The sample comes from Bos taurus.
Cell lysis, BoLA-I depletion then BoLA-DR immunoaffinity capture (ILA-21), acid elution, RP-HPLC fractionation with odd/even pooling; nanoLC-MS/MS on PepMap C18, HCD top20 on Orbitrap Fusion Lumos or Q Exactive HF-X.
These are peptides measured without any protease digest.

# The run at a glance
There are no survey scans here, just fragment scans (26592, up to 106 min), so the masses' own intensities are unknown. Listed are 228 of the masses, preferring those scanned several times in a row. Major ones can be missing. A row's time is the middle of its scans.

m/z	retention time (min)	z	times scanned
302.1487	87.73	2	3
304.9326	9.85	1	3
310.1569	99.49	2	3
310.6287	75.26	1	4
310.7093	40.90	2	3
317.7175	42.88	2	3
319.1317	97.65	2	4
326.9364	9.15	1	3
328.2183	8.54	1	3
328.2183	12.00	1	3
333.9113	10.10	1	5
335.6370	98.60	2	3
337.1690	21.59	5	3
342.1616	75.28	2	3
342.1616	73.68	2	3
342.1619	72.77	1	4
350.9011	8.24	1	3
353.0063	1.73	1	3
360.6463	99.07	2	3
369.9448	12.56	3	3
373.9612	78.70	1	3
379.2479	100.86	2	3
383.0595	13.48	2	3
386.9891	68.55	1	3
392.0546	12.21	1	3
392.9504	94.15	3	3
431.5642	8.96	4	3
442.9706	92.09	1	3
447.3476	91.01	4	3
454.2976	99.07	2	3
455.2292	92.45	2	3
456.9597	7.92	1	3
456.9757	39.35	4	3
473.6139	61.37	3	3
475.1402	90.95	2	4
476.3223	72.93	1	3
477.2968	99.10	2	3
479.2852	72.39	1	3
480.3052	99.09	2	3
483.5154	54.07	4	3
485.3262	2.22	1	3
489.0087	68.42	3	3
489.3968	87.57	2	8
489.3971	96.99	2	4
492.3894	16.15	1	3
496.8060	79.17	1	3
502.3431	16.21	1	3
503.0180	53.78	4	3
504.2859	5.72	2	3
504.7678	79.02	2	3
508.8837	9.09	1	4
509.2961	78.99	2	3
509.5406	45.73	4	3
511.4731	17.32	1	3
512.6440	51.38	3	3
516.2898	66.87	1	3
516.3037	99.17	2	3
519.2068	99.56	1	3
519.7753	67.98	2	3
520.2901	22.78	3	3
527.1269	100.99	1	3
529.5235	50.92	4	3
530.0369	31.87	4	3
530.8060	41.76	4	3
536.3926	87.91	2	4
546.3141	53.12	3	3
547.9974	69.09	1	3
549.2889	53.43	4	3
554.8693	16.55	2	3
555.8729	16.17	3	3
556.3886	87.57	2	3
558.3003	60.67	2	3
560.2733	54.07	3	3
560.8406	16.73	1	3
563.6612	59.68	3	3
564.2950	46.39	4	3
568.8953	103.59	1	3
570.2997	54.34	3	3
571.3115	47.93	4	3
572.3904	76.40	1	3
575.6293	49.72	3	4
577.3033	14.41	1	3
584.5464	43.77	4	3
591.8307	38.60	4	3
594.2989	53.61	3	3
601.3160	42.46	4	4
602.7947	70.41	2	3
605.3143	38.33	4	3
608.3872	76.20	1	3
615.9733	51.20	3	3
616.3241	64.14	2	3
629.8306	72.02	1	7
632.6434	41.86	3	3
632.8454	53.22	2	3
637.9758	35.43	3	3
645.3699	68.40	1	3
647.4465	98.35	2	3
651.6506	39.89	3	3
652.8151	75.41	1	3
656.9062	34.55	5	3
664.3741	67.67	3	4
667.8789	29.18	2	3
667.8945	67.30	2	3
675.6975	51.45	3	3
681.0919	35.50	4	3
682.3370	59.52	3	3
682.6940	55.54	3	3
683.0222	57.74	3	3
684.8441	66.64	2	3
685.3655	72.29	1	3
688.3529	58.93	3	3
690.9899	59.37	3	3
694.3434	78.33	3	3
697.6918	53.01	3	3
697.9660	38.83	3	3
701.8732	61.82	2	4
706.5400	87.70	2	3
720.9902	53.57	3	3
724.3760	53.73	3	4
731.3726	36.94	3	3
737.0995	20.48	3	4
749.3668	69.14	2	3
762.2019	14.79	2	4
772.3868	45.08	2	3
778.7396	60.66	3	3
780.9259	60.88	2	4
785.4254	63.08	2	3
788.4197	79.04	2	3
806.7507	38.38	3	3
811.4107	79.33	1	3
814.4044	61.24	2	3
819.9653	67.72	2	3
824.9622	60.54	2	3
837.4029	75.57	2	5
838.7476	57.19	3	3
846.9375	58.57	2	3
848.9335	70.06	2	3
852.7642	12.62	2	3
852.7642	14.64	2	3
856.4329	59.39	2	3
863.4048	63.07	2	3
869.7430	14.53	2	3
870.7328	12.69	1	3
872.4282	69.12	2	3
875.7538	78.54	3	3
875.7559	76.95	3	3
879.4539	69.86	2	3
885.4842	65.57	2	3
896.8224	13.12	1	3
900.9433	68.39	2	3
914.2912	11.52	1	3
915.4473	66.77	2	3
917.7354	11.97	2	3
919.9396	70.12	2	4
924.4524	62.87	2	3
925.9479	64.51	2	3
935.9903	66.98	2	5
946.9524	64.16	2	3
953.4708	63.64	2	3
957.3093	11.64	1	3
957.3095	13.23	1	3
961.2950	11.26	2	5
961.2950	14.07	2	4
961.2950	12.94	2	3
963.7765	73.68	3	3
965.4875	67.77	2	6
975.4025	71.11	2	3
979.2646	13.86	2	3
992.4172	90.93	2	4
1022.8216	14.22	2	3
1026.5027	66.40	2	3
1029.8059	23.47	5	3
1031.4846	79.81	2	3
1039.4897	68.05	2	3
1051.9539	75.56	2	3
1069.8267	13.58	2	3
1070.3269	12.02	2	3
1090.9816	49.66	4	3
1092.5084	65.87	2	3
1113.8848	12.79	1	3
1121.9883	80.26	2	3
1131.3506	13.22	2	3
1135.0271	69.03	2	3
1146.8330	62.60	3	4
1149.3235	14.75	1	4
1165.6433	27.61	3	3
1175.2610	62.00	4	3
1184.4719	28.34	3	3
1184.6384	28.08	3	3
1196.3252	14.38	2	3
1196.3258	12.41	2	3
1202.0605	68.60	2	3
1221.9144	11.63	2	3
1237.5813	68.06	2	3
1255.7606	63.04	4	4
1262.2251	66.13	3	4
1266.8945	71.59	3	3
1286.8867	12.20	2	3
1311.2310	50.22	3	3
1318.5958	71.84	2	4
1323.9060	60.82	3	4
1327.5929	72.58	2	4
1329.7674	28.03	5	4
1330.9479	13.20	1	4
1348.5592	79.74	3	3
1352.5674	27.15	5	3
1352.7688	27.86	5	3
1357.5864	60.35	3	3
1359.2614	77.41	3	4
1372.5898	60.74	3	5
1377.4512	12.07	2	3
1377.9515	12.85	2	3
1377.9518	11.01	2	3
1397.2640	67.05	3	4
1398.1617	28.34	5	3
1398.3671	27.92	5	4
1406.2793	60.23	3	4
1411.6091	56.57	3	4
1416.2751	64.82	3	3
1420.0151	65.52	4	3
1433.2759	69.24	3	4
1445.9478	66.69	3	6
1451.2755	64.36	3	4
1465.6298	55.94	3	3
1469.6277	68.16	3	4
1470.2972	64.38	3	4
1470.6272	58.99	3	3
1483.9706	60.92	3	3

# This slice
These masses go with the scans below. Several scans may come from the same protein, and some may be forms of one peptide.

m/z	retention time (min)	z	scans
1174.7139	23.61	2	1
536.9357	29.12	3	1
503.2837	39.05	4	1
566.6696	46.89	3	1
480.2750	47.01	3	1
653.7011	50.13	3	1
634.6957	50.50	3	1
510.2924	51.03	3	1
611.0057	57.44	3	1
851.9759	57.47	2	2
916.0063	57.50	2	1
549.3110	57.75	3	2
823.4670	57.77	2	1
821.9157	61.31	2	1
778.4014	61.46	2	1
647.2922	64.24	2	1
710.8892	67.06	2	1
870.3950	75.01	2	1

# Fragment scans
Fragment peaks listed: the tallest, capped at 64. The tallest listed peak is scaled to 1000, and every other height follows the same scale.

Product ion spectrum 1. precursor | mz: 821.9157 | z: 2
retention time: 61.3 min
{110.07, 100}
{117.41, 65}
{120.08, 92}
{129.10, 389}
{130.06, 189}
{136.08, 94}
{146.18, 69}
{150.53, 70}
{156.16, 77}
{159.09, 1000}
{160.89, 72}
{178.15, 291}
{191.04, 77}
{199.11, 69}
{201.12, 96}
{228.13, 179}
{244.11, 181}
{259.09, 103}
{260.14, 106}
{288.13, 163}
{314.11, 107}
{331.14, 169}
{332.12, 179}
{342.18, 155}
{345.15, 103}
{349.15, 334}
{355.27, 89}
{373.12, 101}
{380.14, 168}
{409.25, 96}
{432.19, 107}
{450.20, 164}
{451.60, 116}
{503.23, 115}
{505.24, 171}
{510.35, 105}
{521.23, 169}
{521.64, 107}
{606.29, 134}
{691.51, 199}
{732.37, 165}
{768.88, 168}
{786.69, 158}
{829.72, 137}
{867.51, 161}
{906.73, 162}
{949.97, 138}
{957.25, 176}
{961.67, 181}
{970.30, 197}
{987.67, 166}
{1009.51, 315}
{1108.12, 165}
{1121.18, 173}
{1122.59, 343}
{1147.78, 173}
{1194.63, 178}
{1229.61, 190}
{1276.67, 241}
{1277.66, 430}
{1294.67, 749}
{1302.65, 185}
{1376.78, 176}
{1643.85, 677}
Rank 1: LNNYTKFQIATWGS
Probability: 99%
Assignments: {"y3": 349.15, "y4": 450.20, "y5": 521.23, "b2": 228.13, "b3": 342.18, "b4": 505.24, "b5": 606.29, "b8": 1009.51, "b9": 1122.59, "b11": 1294.67, "y3-H2O": 331.14, "y4-H2O": 432.19, "y5-H2O": 503.23, "b11-H2O": 1276.67, "b11-NH3": 1277.66, "b12-NH3²⁺": 732.37, "int WG": 244.11, "int TW-CO": 260.14, "int TW": 288.13, "int TWG": 345.15, "imm(F)": 120.08, "imm(Y)": 136.08, "imm(W)": 159.09}

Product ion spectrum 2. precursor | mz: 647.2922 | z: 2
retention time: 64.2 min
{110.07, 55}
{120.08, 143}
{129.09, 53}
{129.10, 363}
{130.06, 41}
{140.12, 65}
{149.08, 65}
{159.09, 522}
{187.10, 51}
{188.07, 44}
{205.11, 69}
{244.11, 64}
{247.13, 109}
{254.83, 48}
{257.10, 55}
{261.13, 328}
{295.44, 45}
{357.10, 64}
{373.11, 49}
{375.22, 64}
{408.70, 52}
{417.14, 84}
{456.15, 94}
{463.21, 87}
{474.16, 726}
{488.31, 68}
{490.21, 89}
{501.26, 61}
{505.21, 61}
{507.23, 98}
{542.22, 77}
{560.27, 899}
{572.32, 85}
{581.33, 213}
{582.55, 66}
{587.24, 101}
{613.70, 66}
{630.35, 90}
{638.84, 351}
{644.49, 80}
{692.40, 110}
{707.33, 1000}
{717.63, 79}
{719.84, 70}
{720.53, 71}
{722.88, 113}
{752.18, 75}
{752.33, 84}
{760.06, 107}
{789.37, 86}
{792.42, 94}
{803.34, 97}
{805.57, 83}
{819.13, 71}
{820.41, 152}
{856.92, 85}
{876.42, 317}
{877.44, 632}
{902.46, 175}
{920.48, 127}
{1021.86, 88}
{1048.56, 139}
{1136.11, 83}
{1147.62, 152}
Rank 1: DDWGIFPKDGSG
Probability: 90%
Assignments: {"y5": 463.21, "y6": 560.27, "y7": 707.33, "y8": 820.41, "y9": 877.44, "b3": 417.14, "b4": 474.16, "b5": 587.24, "b4-H2O": 456.15, "int WG": 244.11, "imm(F)": 120.08, "imm(W)": 159.09}

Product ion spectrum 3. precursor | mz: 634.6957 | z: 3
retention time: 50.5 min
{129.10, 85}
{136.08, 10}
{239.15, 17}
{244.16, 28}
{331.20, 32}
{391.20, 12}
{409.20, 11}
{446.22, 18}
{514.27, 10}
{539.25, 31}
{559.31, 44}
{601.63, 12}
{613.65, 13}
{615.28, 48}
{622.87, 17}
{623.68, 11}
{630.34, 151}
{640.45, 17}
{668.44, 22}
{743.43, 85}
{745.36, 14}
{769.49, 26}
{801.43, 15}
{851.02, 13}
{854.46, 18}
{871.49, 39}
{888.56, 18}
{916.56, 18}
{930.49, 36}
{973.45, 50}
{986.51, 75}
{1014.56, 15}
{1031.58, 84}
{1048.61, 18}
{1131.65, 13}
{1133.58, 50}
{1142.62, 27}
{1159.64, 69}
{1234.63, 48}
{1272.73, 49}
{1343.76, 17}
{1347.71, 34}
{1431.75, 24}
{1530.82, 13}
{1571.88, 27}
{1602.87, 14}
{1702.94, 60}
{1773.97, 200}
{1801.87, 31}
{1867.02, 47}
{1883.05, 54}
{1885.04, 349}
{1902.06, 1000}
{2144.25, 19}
Rank 1: KAGGKILTFDQLALDSPK
Probability: 99%
Assignments: {"y2": 244.16, "y3": 331.20, "y4": 446.22, "y5": 559.31, "y6": 630.34, "y7": 743.43, "y8": 871.49, "y9": 986.51, "y10": 1133.58, "y11": 1234.63, "y12": 1347.71, "y16": 1702.94, "y17": 1773.97, "b7": 668.44, "b8": 769.49, "b9": 916.56, "b10": 1031.58, "b11": 1159.64, "b12": 1272.73, "b13": 1343.76, "b15": 1571.88, "y1-H2O": 129.10, "y8-NH3": 854.46, "b10-NH3": 1014.56, "b11-NH3": 1142.62, "a7": 640.45, "a9": 888.56, "a11": 1131.65, "parent": 1902.06}

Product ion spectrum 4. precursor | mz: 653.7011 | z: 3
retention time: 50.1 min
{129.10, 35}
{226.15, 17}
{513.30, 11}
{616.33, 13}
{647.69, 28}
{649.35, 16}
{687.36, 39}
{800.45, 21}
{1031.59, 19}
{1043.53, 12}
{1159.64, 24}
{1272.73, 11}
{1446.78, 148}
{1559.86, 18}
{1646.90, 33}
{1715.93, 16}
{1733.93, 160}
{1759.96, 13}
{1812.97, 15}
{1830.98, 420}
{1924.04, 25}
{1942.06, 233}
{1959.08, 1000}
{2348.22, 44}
Relative to scan 3, this peptide measures about 57.02 Da heavier. Recurring here: that scan's b10, b11 and b12. Shifted by that mass: that scan's y5 to 616.33 (y6 here), y6 to 687.36 (y7 here), y7 to 800.45 (y8 here), y9 to 1043.53 (y10 here), y16 to 1759.96 (y17 here).
Rank 1: KAGGKILTFDQLALDSPKG
Probability: 90%
Assignments: {"y6": 616.33, "y7": 687.36, "y8": 800.45, "y10": 1043.53, "y17": 1759.96, "y18": 1830.98, "b10": 1031.59, "b11": 1159.64, "b12": 1272.73, "y18-H2O": 1812.97, "parent-H2O³⁺": 647.69, "parent": 1959.08}

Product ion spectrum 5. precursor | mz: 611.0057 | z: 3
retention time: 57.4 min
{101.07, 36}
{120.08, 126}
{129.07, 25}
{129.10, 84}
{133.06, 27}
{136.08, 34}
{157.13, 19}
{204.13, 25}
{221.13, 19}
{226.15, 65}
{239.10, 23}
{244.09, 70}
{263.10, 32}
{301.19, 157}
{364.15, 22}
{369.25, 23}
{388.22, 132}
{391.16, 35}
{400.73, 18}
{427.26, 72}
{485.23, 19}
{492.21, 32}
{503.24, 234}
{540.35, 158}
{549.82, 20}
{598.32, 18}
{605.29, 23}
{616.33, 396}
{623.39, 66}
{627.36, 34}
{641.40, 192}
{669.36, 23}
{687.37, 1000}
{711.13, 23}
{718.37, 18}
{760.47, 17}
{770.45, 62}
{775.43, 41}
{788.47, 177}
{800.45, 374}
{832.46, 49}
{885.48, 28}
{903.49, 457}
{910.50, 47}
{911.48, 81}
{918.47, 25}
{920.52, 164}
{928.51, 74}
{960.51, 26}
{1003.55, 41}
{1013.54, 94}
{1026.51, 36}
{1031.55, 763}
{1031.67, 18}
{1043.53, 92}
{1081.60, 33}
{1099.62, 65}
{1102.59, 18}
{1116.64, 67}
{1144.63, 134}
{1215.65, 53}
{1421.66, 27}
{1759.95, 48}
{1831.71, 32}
Relative to scan 4, this peptide measures about 128.09 Da lighter. The peaks in common include scan 4's y6, y7, y8, y10 and y17. Moved by the same mass: that scan's b10 to 903.49 (b9 here), b11 to 1031.55 (b10 here), b12 to 1144.63 (b11 here).
Rank 1: AGGKILTFDQLALDSPKG
Probability: 99%
Assignments: {"y2": 204.13, "y3": 301.19, "y4": 388.22, "y5": 503.24, "y6": 616.33, "y7": 687.37, "y8": 800.45, "y8²⁺": 400.73, "y9": 928.51, "y10": 1043.53, "y17": 1759.95, "b2": 129.07, "b5": 427.26, "b6": 540.35, "b7": 641.40, "b8": 788.47, "b9": 903.49, "b10": 1031.55, "b11": 1144.63, "y5-H2O": 485.23, "y6-H2O": 598.32, "y7-H2O": 669.36, "y9-H2O": 910.50, "y9-NH3": 911.48, "y10-NH3": 1026.51, "b7-H2O": 623.39, "b8-H2O": 770.45, "b9-H2O": 885.48, "b10-H2O": 1013.54, "a2": 101.07, "a8": 760.47, "a10": 1003.55, "a11": 1116.64, "int PK": 226.15, "int DQ": 244.09, "int FD": 263.10, "int TFD": 364.15, "int FDQ": 391.16, "int TFDQ": 492.21, "imm(F)": 120.08}

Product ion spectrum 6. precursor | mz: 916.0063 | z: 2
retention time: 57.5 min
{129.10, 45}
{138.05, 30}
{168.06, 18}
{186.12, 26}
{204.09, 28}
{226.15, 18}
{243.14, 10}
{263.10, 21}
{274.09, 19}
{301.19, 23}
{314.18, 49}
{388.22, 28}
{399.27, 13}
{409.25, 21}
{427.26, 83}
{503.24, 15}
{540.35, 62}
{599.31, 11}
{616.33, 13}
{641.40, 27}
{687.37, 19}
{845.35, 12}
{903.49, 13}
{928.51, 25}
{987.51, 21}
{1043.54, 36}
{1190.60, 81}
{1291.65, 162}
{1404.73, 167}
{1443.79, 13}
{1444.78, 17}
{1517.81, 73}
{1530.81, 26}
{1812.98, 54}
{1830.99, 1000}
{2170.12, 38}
Same neutral mass as scan 5, at another charge and at about the same time. The peaks in common include that scan's b9, y3, y4, y5, y6, y7, y9 and y10.
Rank 1: AGGKILTFDQLALDSPKG
Probability: 99%
Assignments: {"y3": 301.19, "y4": 388.22, "y5": 503.24, "y6": 616.33, "y7": 687.37, "y9": 928.51, "y10": 1043.54, "y11": 1190.60, "y12": 1291.65, "y13": 1404.73, "y14": 1517.81, "b4": 314.18, "b5": 427.26, "b6": 540.35, "b7": 641.40, "b9": 903.49, "b14": 1443.79, "b15": 1530.81, "y2-H2O": 186.12, "b5-H2O": 409.25, "a5": 399.27, "parent": 1830.99, "int PK": 226.15, "int GGK": 243.14, "b14 13C": 1444.78}

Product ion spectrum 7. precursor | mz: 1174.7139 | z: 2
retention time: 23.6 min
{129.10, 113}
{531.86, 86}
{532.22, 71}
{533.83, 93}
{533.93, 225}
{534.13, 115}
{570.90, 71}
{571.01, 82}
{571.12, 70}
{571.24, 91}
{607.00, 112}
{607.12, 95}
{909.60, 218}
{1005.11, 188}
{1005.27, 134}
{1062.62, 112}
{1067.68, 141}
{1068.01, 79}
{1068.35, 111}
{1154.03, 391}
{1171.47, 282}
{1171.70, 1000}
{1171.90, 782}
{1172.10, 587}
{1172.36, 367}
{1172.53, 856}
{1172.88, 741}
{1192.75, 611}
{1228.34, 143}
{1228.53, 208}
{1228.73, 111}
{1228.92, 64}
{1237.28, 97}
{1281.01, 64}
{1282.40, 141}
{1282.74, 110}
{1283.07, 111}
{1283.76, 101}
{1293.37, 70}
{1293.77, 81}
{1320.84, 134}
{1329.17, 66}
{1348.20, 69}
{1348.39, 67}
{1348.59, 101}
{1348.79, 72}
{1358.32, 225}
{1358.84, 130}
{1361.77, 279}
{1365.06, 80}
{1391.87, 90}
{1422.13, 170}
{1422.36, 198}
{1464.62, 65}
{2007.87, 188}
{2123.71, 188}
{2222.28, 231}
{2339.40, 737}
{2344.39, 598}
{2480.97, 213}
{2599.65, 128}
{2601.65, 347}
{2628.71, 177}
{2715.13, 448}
Rank 1: no confident match

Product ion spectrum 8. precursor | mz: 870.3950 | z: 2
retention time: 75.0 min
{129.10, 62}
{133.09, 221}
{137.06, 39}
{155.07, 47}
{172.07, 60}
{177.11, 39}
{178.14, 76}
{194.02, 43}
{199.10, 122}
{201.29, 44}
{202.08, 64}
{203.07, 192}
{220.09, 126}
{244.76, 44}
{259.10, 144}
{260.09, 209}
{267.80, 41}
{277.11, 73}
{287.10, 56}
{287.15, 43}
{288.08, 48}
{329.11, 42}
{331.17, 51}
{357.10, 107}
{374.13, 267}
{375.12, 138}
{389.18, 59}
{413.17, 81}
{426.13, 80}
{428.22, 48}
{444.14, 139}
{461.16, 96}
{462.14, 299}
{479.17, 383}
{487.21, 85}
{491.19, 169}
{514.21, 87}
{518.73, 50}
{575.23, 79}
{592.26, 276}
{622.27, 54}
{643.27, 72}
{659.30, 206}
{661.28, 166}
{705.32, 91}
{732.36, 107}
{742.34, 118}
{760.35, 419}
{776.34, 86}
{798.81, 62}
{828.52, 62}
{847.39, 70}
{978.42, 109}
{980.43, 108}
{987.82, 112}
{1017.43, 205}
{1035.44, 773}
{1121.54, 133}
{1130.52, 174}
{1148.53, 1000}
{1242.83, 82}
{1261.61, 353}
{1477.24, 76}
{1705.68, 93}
Rank 1: TPEGEFVSMGIISDGNS
Probability: 99%
Assignments: {"y2": 220.09, "y3": 277.11, "y5": 479.17, "y6": 592.26, "y10": 980.43, "b5": 514.21, "b6": 661.28, "b7": 760.35, "b8": 847.39, "b9": 978.42, "b10": 1035.44, "b11": 1148.53, "b12": 1261.61, "y2-H2O": 202.08, "y2-NH3": 203.07, "y3-H2O": 259.10, "y3-NH3": 260.09, "y4-H2O": 374.13, "y4-NH3": 375.12, "y5-H2O": 461.16, "y5-NH3": 462.14, "y6-NH3": 575.23, "b6-H2O": 643.27, "b7-H2O": 742.34, "b10-H2O": 1017.43, "b11-H2O": 1130.52, "a7": 732.36, "int GN": 172.07, "int DGN": 287.10, "int SMGI": 389.18, "int PEGE": 413.17, "int PEGEFV": 659.30}

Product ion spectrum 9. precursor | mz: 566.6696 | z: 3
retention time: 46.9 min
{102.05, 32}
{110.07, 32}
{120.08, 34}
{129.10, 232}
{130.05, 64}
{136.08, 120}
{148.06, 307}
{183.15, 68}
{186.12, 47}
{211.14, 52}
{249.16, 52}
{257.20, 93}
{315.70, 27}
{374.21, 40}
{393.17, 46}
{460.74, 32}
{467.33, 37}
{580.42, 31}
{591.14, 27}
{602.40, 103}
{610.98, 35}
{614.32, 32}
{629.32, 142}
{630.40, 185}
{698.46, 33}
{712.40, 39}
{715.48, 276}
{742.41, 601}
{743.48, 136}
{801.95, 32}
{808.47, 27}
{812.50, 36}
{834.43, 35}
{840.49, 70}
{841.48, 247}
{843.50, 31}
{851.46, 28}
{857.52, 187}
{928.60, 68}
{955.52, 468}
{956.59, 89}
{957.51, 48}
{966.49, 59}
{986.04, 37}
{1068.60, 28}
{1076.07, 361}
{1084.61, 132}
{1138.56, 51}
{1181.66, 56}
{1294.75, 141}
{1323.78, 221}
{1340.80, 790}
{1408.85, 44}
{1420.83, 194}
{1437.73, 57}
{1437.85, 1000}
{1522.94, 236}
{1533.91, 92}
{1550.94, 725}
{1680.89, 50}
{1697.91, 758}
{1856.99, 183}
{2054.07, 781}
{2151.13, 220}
Rank 1: KKPIYINVIRDPIE
Probability: 99%
Assignments: {"y1": 148.06, "y5": 629.32, "y6": 742.41, "y7": 841.48, "y8": 955.52, "y9": 1068.60, "b2": 257.20, "b2²⁺": 129.10, "b4": 467.33, "b5": 630.40, "b5²⁺": 315.70, "b6": 743.48, "b7": 857.52, "b8": 956.59, "b11": 1340.80, "b12": 1437.85, "b13": 1550.94, "y1-H2O": 130.05, "y12-H2O²⁺": 712.40, "b7-NH3": 840.49, "b11-NH3": 1323.78, "b12-NH3": 1420.83, "b13-NH3": 1533.91, "a5": 602.40, "a6": 715.48, "a8": 928.60, "a13": 1522.94, "int PI-CO": 183.15, "int PI": 211.14, "int PIY": 374.21, "imm(E)": 102.05, "imm(Y)": 136.08}

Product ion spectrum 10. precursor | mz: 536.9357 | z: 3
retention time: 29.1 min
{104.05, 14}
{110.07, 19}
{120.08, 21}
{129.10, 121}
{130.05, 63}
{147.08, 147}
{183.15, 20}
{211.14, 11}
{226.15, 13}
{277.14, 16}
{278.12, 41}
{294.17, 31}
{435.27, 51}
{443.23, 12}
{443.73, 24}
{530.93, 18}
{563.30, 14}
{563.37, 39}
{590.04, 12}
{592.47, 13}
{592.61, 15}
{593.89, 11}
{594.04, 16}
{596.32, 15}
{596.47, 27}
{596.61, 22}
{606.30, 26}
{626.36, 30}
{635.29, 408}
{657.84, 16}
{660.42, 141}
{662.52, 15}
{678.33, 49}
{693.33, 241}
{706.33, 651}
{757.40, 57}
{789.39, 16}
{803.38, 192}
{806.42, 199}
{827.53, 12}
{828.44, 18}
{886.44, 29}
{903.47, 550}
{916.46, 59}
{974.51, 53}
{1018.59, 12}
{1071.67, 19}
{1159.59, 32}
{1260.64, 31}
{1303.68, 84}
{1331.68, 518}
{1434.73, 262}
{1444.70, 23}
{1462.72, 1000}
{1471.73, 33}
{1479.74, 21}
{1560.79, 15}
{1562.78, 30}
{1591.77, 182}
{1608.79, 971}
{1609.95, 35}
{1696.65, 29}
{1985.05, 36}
Rank 1: HRPEDAPLSRTAMQ
Probability: 99%
Assignments: {"y1": 147.08, "y2": 278.12, "y5": 606.30, "y6": 693.33, "y7": 806.42, "y8": 903.47, "y9": 974.51, "y13": 1471.73, "b2": 294.17, "b5": 635.29, "b6": 706.33, "b7": 803.38, "b8": 916.46, "b10": 1159.59, "b11": 1260.64, "b12": 1331.68, "b13": 1462.72, "y1-NH3": 130.05, "y7-NH3": 789.39, "y8-NH3": 886.44, "y8-H2O²⁺": 443.23, "b2-NH3": 277.14, "b13-H2O": 1444.70, "a6": 678.33, "a12": 1303.68, "a13": 1434.73, "parent-H2O³⁺": 530.93, "parent": 1608.79, "int PL-CO": 183.15, "int PL": 211.14, "int PLSRTA": 626.36, "imm(M)": 104.05, "imm(H)": 110.07}

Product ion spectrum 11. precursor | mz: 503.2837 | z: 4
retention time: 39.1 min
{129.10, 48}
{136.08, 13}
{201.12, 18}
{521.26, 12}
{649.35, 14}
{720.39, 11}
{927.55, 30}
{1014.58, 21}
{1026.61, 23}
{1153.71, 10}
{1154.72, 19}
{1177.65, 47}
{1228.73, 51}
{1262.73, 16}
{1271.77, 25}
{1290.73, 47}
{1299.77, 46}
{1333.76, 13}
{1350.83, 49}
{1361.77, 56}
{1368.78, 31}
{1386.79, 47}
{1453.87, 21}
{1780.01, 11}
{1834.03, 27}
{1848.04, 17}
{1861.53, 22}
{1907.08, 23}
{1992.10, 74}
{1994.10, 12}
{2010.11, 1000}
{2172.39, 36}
Rank 1: RPFGSISRIYLAKDKTTG
Probability: 90%
Assignments: {"y5": 521.26, "y6": 649.35, "y7": 720.39, "b9": 1014.58, "b10": 1177.65, "b11": 1290.73, "b12": 1361.77, "b16": 1834.03, "a11": 1262.73, "a12": 1333.76, "parent": 2010.11, "imm(Y)": 136.08}

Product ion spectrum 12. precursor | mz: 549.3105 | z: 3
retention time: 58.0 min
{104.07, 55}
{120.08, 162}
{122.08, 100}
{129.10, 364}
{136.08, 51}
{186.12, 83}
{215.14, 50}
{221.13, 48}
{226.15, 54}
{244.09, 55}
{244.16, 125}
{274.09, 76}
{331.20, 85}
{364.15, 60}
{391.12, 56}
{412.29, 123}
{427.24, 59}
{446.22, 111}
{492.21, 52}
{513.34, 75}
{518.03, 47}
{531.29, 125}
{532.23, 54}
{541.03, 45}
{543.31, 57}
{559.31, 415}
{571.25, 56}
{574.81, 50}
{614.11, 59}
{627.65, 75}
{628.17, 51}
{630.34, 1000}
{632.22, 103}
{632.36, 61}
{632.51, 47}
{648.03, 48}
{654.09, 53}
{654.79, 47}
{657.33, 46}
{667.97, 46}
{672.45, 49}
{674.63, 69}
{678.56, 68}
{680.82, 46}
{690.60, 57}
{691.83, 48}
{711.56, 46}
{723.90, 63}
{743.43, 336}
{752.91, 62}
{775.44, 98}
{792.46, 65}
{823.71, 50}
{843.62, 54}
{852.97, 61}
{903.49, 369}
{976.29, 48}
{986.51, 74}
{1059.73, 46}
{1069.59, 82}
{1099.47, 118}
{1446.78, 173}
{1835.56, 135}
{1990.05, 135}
Against scan 3, the neutral mass is about 256.16 Da lighter. Shared peaks include that scan's y2, y3, y4, y5, y6, y7 and y9. Moved by the same mass: scan 3's b7 to 412.29 (b4 here), b8 to 513.34 (b5 here), b10 to 775.44 (b7 here), b11 to 903.49 (b8 here).
Rank 1: GKILTFDQLALDSPK
Probability: 99%
Assignments: {"y2": 244.16, "y3": 331.20, "y4": 446.22, "y5": 559.31, "y6": 630.34, "y7": 743.43, "y9": 986.51, "b2": 186.12, "b4": 412.29, "b5": 513.34, "b7": 775.44, "b8": 903.49, "y1-H2O": 129.10, "y2-H2O": 226.15, "y8-H2O²⁺": 427.24, "parent-H2O³⁺": 543.31, "int LT": 215.14, "int DQ": 244.09, "int TFD": 364.15, "int TFDQ": 492.21, "imm(F)": 120.08}

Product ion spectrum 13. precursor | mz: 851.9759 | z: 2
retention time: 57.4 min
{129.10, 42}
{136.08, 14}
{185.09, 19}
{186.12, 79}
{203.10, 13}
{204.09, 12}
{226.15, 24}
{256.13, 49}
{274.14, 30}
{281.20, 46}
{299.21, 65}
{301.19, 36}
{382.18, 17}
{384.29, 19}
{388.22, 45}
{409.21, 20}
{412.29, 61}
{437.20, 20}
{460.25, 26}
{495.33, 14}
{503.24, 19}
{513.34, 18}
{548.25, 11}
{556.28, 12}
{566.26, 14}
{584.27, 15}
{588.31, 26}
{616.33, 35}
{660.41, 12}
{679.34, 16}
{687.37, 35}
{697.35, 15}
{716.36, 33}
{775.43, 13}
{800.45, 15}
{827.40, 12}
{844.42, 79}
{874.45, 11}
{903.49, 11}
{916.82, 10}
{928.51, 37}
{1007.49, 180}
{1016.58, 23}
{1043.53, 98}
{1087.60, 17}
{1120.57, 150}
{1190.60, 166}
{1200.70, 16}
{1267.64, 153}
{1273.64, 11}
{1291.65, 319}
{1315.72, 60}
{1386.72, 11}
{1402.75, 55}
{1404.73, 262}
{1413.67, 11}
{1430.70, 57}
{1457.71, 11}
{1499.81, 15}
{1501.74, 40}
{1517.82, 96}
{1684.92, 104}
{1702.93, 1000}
Compared with scan 12, the neutral mass is about 57.03 Da heavier. Shared peaks include scan 12's b2, b4, b5, b7 and b8. Shifted by that mass: that scan's y2 to 301.19 (y3 here), y3 to 388.22 (y4 here), y4 to 503.24 (y5 here), y5 to 616.33 (y6 here), y6 to 687.37 (y7 here).
Rank 1: GKILTFDQLALDSPKG
Probability: 99%
Assignments: {"y3": 301.19, "y4": 388.22, "y5": 503.24, "y6": 616.33, "y7": 687.37, "y8": 800.45, "y9": 928.51, "y10": 1043.53, "y11": 1190.60, "y12": 1291.65, "y13": 1404.73, "y14": 1517.82, "b2": 186.12, "b3": 299.21, "b4": 412.29, "b5": 513.34, "b6": 660.41, "b7": 775.43, "b8": 903.49, "b9": 1016.58, "b10": 1087.60, "b11": 1200.70, "b12": 1315.72, "b13": 1402.75, "b14": 1499.81, "y12-H2O": 1273.64, "y13-H2O": 1386.72, "b3-H2O": 281.20, "b5-H2O": 495.33, "a4": 384.29, "parent": 1702.93, "int SP": 185.09, "int PK": 226.15}
Probable second peptide in the scan: TTAYFLYQQQGRLD, 2+, precursor 852.42. Ions: b2 203.10, b3 274.14, b4 437.20, y4 460.25, b5 584.27, y5 588.31, b6 697.35, y6 716.36, y7 844.42, y8 1007.49, y9 1120.57, y10 1267.64, y11 1430.70, b12 1457.71, y12 1501.74

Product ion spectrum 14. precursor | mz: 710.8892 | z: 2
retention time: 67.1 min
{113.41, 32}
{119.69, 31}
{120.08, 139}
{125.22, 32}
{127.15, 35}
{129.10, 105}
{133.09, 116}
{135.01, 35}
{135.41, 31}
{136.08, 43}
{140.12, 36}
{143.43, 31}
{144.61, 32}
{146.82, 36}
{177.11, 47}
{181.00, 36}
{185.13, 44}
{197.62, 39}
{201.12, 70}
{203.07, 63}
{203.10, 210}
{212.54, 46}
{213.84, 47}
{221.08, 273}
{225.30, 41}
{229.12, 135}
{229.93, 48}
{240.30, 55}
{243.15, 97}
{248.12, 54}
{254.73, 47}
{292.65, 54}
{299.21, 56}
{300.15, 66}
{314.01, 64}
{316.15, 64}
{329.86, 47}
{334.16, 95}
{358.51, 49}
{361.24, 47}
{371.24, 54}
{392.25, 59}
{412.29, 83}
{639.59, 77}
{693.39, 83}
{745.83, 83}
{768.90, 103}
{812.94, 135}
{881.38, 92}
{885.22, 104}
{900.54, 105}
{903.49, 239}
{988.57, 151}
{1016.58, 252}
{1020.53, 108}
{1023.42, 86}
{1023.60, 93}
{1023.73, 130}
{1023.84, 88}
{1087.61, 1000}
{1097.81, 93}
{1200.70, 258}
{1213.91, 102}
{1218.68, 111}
Against scan 12, the neutral mass is about 225.15 Da lighter. Shared peaks include that scan's b4 and b8. Moved by the same mass: scan 12's y4 to 221.08 (y2 here), y5 to 334.16 (y3 here).
Rank 1: GKILTFDQLALDS
Probability: 99%
Assignments: {"y2": 221.08, "y3": 334.16, "b3": 299.21, "b4": 412.29, "b8": 903.49, "b9": 1016.58, "b10": 1087.61, "b11": 1200.70, "y2-H2O": 203.07, "y3-H2O": 316.15, "a9": 988.57, "int ALD": 300.15, "imm(F)": 120.08}

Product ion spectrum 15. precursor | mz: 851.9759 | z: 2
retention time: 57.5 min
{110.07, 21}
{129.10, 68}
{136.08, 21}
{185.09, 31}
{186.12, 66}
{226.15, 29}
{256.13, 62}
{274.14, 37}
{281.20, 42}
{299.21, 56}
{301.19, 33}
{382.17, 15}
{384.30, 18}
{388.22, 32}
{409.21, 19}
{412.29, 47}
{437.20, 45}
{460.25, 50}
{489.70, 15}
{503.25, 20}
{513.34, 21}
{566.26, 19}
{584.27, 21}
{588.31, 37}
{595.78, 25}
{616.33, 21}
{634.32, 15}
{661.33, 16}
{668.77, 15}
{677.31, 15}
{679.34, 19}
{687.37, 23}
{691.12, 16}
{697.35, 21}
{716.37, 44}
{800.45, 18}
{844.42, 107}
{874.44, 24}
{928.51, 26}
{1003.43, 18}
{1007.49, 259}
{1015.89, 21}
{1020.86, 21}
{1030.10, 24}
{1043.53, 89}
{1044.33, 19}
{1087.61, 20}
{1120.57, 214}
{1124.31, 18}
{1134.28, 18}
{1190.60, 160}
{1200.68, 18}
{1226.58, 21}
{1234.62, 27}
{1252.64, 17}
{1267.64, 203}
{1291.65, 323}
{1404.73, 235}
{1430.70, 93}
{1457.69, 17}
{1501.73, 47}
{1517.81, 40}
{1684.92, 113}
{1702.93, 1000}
The same precursor as scan 13 and at about the same time. The peaks in common include scan 13's y7, y8, y9, y10, y11, y12, y13 and y14.
Rank 1: GKILTFDQLALDSPKG
Probability: 99%
Assignments: {"y3": 301.19, "y4": 388.22, "y5": 503.25, "y6": 616.33, "y7": 687.37, "y8": 800.45, "y9": 928.51, "y10": 1043.53, "y11": 1190.60, "y12": 1291.65, "y13": 1404.73, "y14": 1517.81, "b2": 186.12, "b3": 299.21, "b4": 412.29, "b5": 513.34, "b10": 1087.61, "b3-H2O": 281.20, "a4": 384.30, "parent": 1702.93}
Probable second peptide in the scan: TTAYFLYQQQGRLD, 2+, precursor 852.42. Ions: b3 274.14, b4 437.20, y4 460.25, b5 584.27, y5 588.31, b6 697.35, y6 716.37, y7 844.42, y8 1007.49, y9 1120.57, y10 1267.64, y11 1430.70

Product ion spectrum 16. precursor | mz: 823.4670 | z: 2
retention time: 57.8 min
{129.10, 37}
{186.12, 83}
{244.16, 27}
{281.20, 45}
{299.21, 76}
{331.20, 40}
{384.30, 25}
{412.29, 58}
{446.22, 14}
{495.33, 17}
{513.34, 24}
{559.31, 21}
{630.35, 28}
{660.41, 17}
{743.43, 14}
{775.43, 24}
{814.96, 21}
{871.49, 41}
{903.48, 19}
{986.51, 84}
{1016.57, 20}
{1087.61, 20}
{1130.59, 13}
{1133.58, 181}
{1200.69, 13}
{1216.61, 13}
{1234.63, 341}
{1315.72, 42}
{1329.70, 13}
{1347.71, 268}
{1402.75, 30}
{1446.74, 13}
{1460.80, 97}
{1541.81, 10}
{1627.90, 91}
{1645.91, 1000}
Same neutral mass as scan 12, at another charge and at about the same time. The peaks in common include scan 12's b7, y2, y3, y4, y5, y6, y7 and y9.
Rank 1: GKILTFDQLALDSPK
Probability: 99%
Assignments: {"y2": 244.16, "y3": 331.20, "y4": 446.22, "y5": 559.31, "y6": 630.35, "y7": 743.43, "y8": 871.49, "y9": 986.51, "y10": 1133.58, "y11": 1234.63, "y12": 1347.71, "y13": 1460.80, "b2": 186.12, "b3": 299.21, "b4": 412.29, "b5": 513.34, "b6": 660.41, "b7": 775.43, "b9": 1016.57, "b10": 1087.61, "b11": 1200.69, "b12": 1315.72, "b13": 1402.75, "y1-H2O": 129.10, "y11-H2O": 1216.61, "y12-H2O": 1329.70, "b3-H2O": 281.20, "b5-H2O": 495.33, "a4": 384.30, "parent": 1645.91}

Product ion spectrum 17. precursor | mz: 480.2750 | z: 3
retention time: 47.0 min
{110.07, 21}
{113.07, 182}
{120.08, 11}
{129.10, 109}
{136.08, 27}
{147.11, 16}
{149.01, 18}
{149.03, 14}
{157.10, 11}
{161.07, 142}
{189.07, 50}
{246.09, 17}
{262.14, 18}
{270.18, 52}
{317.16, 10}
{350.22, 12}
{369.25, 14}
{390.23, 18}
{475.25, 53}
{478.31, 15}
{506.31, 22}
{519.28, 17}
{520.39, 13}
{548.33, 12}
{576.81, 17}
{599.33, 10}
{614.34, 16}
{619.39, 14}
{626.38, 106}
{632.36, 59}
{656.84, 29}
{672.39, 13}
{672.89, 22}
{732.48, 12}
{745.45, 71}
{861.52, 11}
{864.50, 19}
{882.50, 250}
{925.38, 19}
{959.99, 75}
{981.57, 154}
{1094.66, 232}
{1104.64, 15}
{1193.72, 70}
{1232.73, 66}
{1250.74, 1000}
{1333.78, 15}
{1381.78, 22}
Rank 1: GMGVIVHIIEKDK
Probability: 99%
Assignments: {"y1": 147.11, "y2": 262.14, "y3": 390.23, "y4": 519.28, "y5": 632.36, "y6": 745.45, "y7": 882.50, "y8": 981.57, "y9": 1094.66, "y10": 1193.72, "y11": 1250.74, "y12": 1381.78, "b2": 189.07, "b3": 246.09, "y1-H2O": 129.10, "y5-H2O": 614.34, "y7-H2O": 864.50, "y11-H2O": 1232.73, "a2": 161.07, "int GV": 157.10, "int GVI": 270.18, "int IVH": 350.22, "int GVIV": 369.25, "imm(H)": 110.07}

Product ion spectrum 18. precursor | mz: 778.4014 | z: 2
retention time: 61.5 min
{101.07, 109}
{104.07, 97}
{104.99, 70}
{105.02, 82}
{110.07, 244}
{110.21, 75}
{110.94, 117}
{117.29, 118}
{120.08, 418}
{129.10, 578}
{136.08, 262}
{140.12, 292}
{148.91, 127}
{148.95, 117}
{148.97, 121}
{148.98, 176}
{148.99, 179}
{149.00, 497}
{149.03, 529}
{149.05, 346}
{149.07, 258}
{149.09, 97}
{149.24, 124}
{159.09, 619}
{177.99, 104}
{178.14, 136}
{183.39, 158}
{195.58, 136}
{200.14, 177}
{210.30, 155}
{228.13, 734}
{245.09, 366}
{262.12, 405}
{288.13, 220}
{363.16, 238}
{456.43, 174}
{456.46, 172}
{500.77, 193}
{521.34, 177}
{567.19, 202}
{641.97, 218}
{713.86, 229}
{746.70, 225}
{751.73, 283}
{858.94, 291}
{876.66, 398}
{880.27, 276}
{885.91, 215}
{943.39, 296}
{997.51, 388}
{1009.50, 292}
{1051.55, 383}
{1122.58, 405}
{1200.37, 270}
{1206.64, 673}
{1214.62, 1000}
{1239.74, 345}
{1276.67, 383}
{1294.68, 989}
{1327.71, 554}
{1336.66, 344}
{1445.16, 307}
Against scan 1, the neutral mass is about 87.03 Da lighter. Shared peaks include scan 1's b2, b8, b9 and b11. Shifted by that mass: scan 1's y3 to 262.12 (y2 here), y4 to 363.16 (y3 here).
Rank 1: LNNYTKFQIATWG
Probability: 99%
Assignments: {"y2": 262.12, "y3": 363.16, "y9": 1051.55, "y10": 1214.62, "b2": 228.13, "b8": 1009.50, "b9": 1122.58, "b11": 1294.68, "b11-H2O": 1276.67, "a2": 200.14, "imm(Q)": 101.07, "imm(F)": 120.08, "imm(Y)": 136.08, "imm(W)": 159.09}

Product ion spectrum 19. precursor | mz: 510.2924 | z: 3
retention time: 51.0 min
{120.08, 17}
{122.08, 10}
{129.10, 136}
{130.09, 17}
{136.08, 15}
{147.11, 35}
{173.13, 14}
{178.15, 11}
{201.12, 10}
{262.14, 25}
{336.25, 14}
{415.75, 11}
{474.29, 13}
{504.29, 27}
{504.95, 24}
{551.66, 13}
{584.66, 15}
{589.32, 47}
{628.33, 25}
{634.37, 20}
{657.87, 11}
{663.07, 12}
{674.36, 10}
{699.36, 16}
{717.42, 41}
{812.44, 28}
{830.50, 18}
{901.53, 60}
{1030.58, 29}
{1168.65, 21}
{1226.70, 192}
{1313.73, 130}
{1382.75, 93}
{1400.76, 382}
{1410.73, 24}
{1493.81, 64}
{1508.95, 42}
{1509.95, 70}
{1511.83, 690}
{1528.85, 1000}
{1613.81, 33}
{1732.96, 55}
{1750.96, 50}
Rank 1: KSSPVEALKDLVDK
Probability: 99%
Assignments: {"y1": 147.11, "y2": 262.14, "y4": 474.29, "y5": 589.32, "y6": 717.42, "y7": 830.50, "y7²⁺": 415.75, "y8": 901.53, "y9": 1030.58, "y11": 1226.70, "y12": 1313.73, "y13": 1400.76, "b6": 628.33, "b7": 699.36, "b8": 812.44, "b11": 1168.65, "b12²⁺": 634.37, "b13": 1382.75, "y1-H2O": 129.10, "y1-NH3": 130.09, "parent-H2O³⁺": 504.29, "parent": 1528.85}

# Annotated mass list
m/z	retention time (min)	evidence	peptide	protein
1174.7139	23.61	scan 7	no label	-
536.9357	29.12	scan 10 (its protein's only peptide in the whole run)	HRPEDAPLSRTAMQ	INPP5D (rests on one peptide)
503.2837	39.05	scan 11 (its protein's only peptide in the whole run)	RPFGSISRIYLAKDKTTG	EIF3G (rests on one peptide)
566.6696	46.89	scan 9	KKPIYINVIRDPIE	HS2ST1
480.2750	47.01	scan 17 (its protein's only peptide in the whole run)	GMGVIVHIIEKDK	PSMB3 (rests on one peptide)
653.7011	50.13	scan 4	KAGGKILTFDQLALDSPKG	RPL18
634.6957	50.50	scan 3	KAGGKILTFDQLALDSPK	RPL18
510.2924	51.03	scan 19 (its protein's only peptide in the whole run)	KSSPVEALKDLVDK	CIAPIN1 (rests on one peptide)
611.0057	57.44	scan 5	AGGKILTFDQLALDSPKG	RPL18
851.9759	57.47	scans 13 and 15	GKILTFDQLALDSPKG	RPL18
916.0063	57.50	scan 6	AGGKILTFDQLALDSPKG	RPL18
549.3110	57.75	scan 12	GKILTFDQLALDSPK	RPL18
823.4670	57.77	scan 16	GKILTFDQLALDSPK	RPL18
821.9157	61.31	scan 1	LNNYTKFQIATWGS	MSMO1
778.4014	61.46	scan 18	LNNYTKFQIATWG	MSMO1
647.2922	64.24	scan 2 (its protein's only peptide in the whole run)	DDWGIFPKDGSG	PPID (rests on one peptide)
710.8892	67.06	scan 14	GKILTFDQLALDS	RPL18
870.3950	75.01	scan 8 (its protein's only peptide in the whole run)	TPEGEFVSMGIISDGNS	MDH1 (rests on one peptide)

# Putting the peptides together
- Scans 1 and 18: 2 peptides of SC4MOL protein (MSMO1, A6H7G3). These scans cover residues 41-54 of its 293 residues.
- Scans 3, 4, 5, 6, 12, 13, 14, 15 and 16: 6 peptides of Large ribosomal subunit protein eL18 (RPL18, Q5E973). These scans cover residues 115-133 of its 188 residues.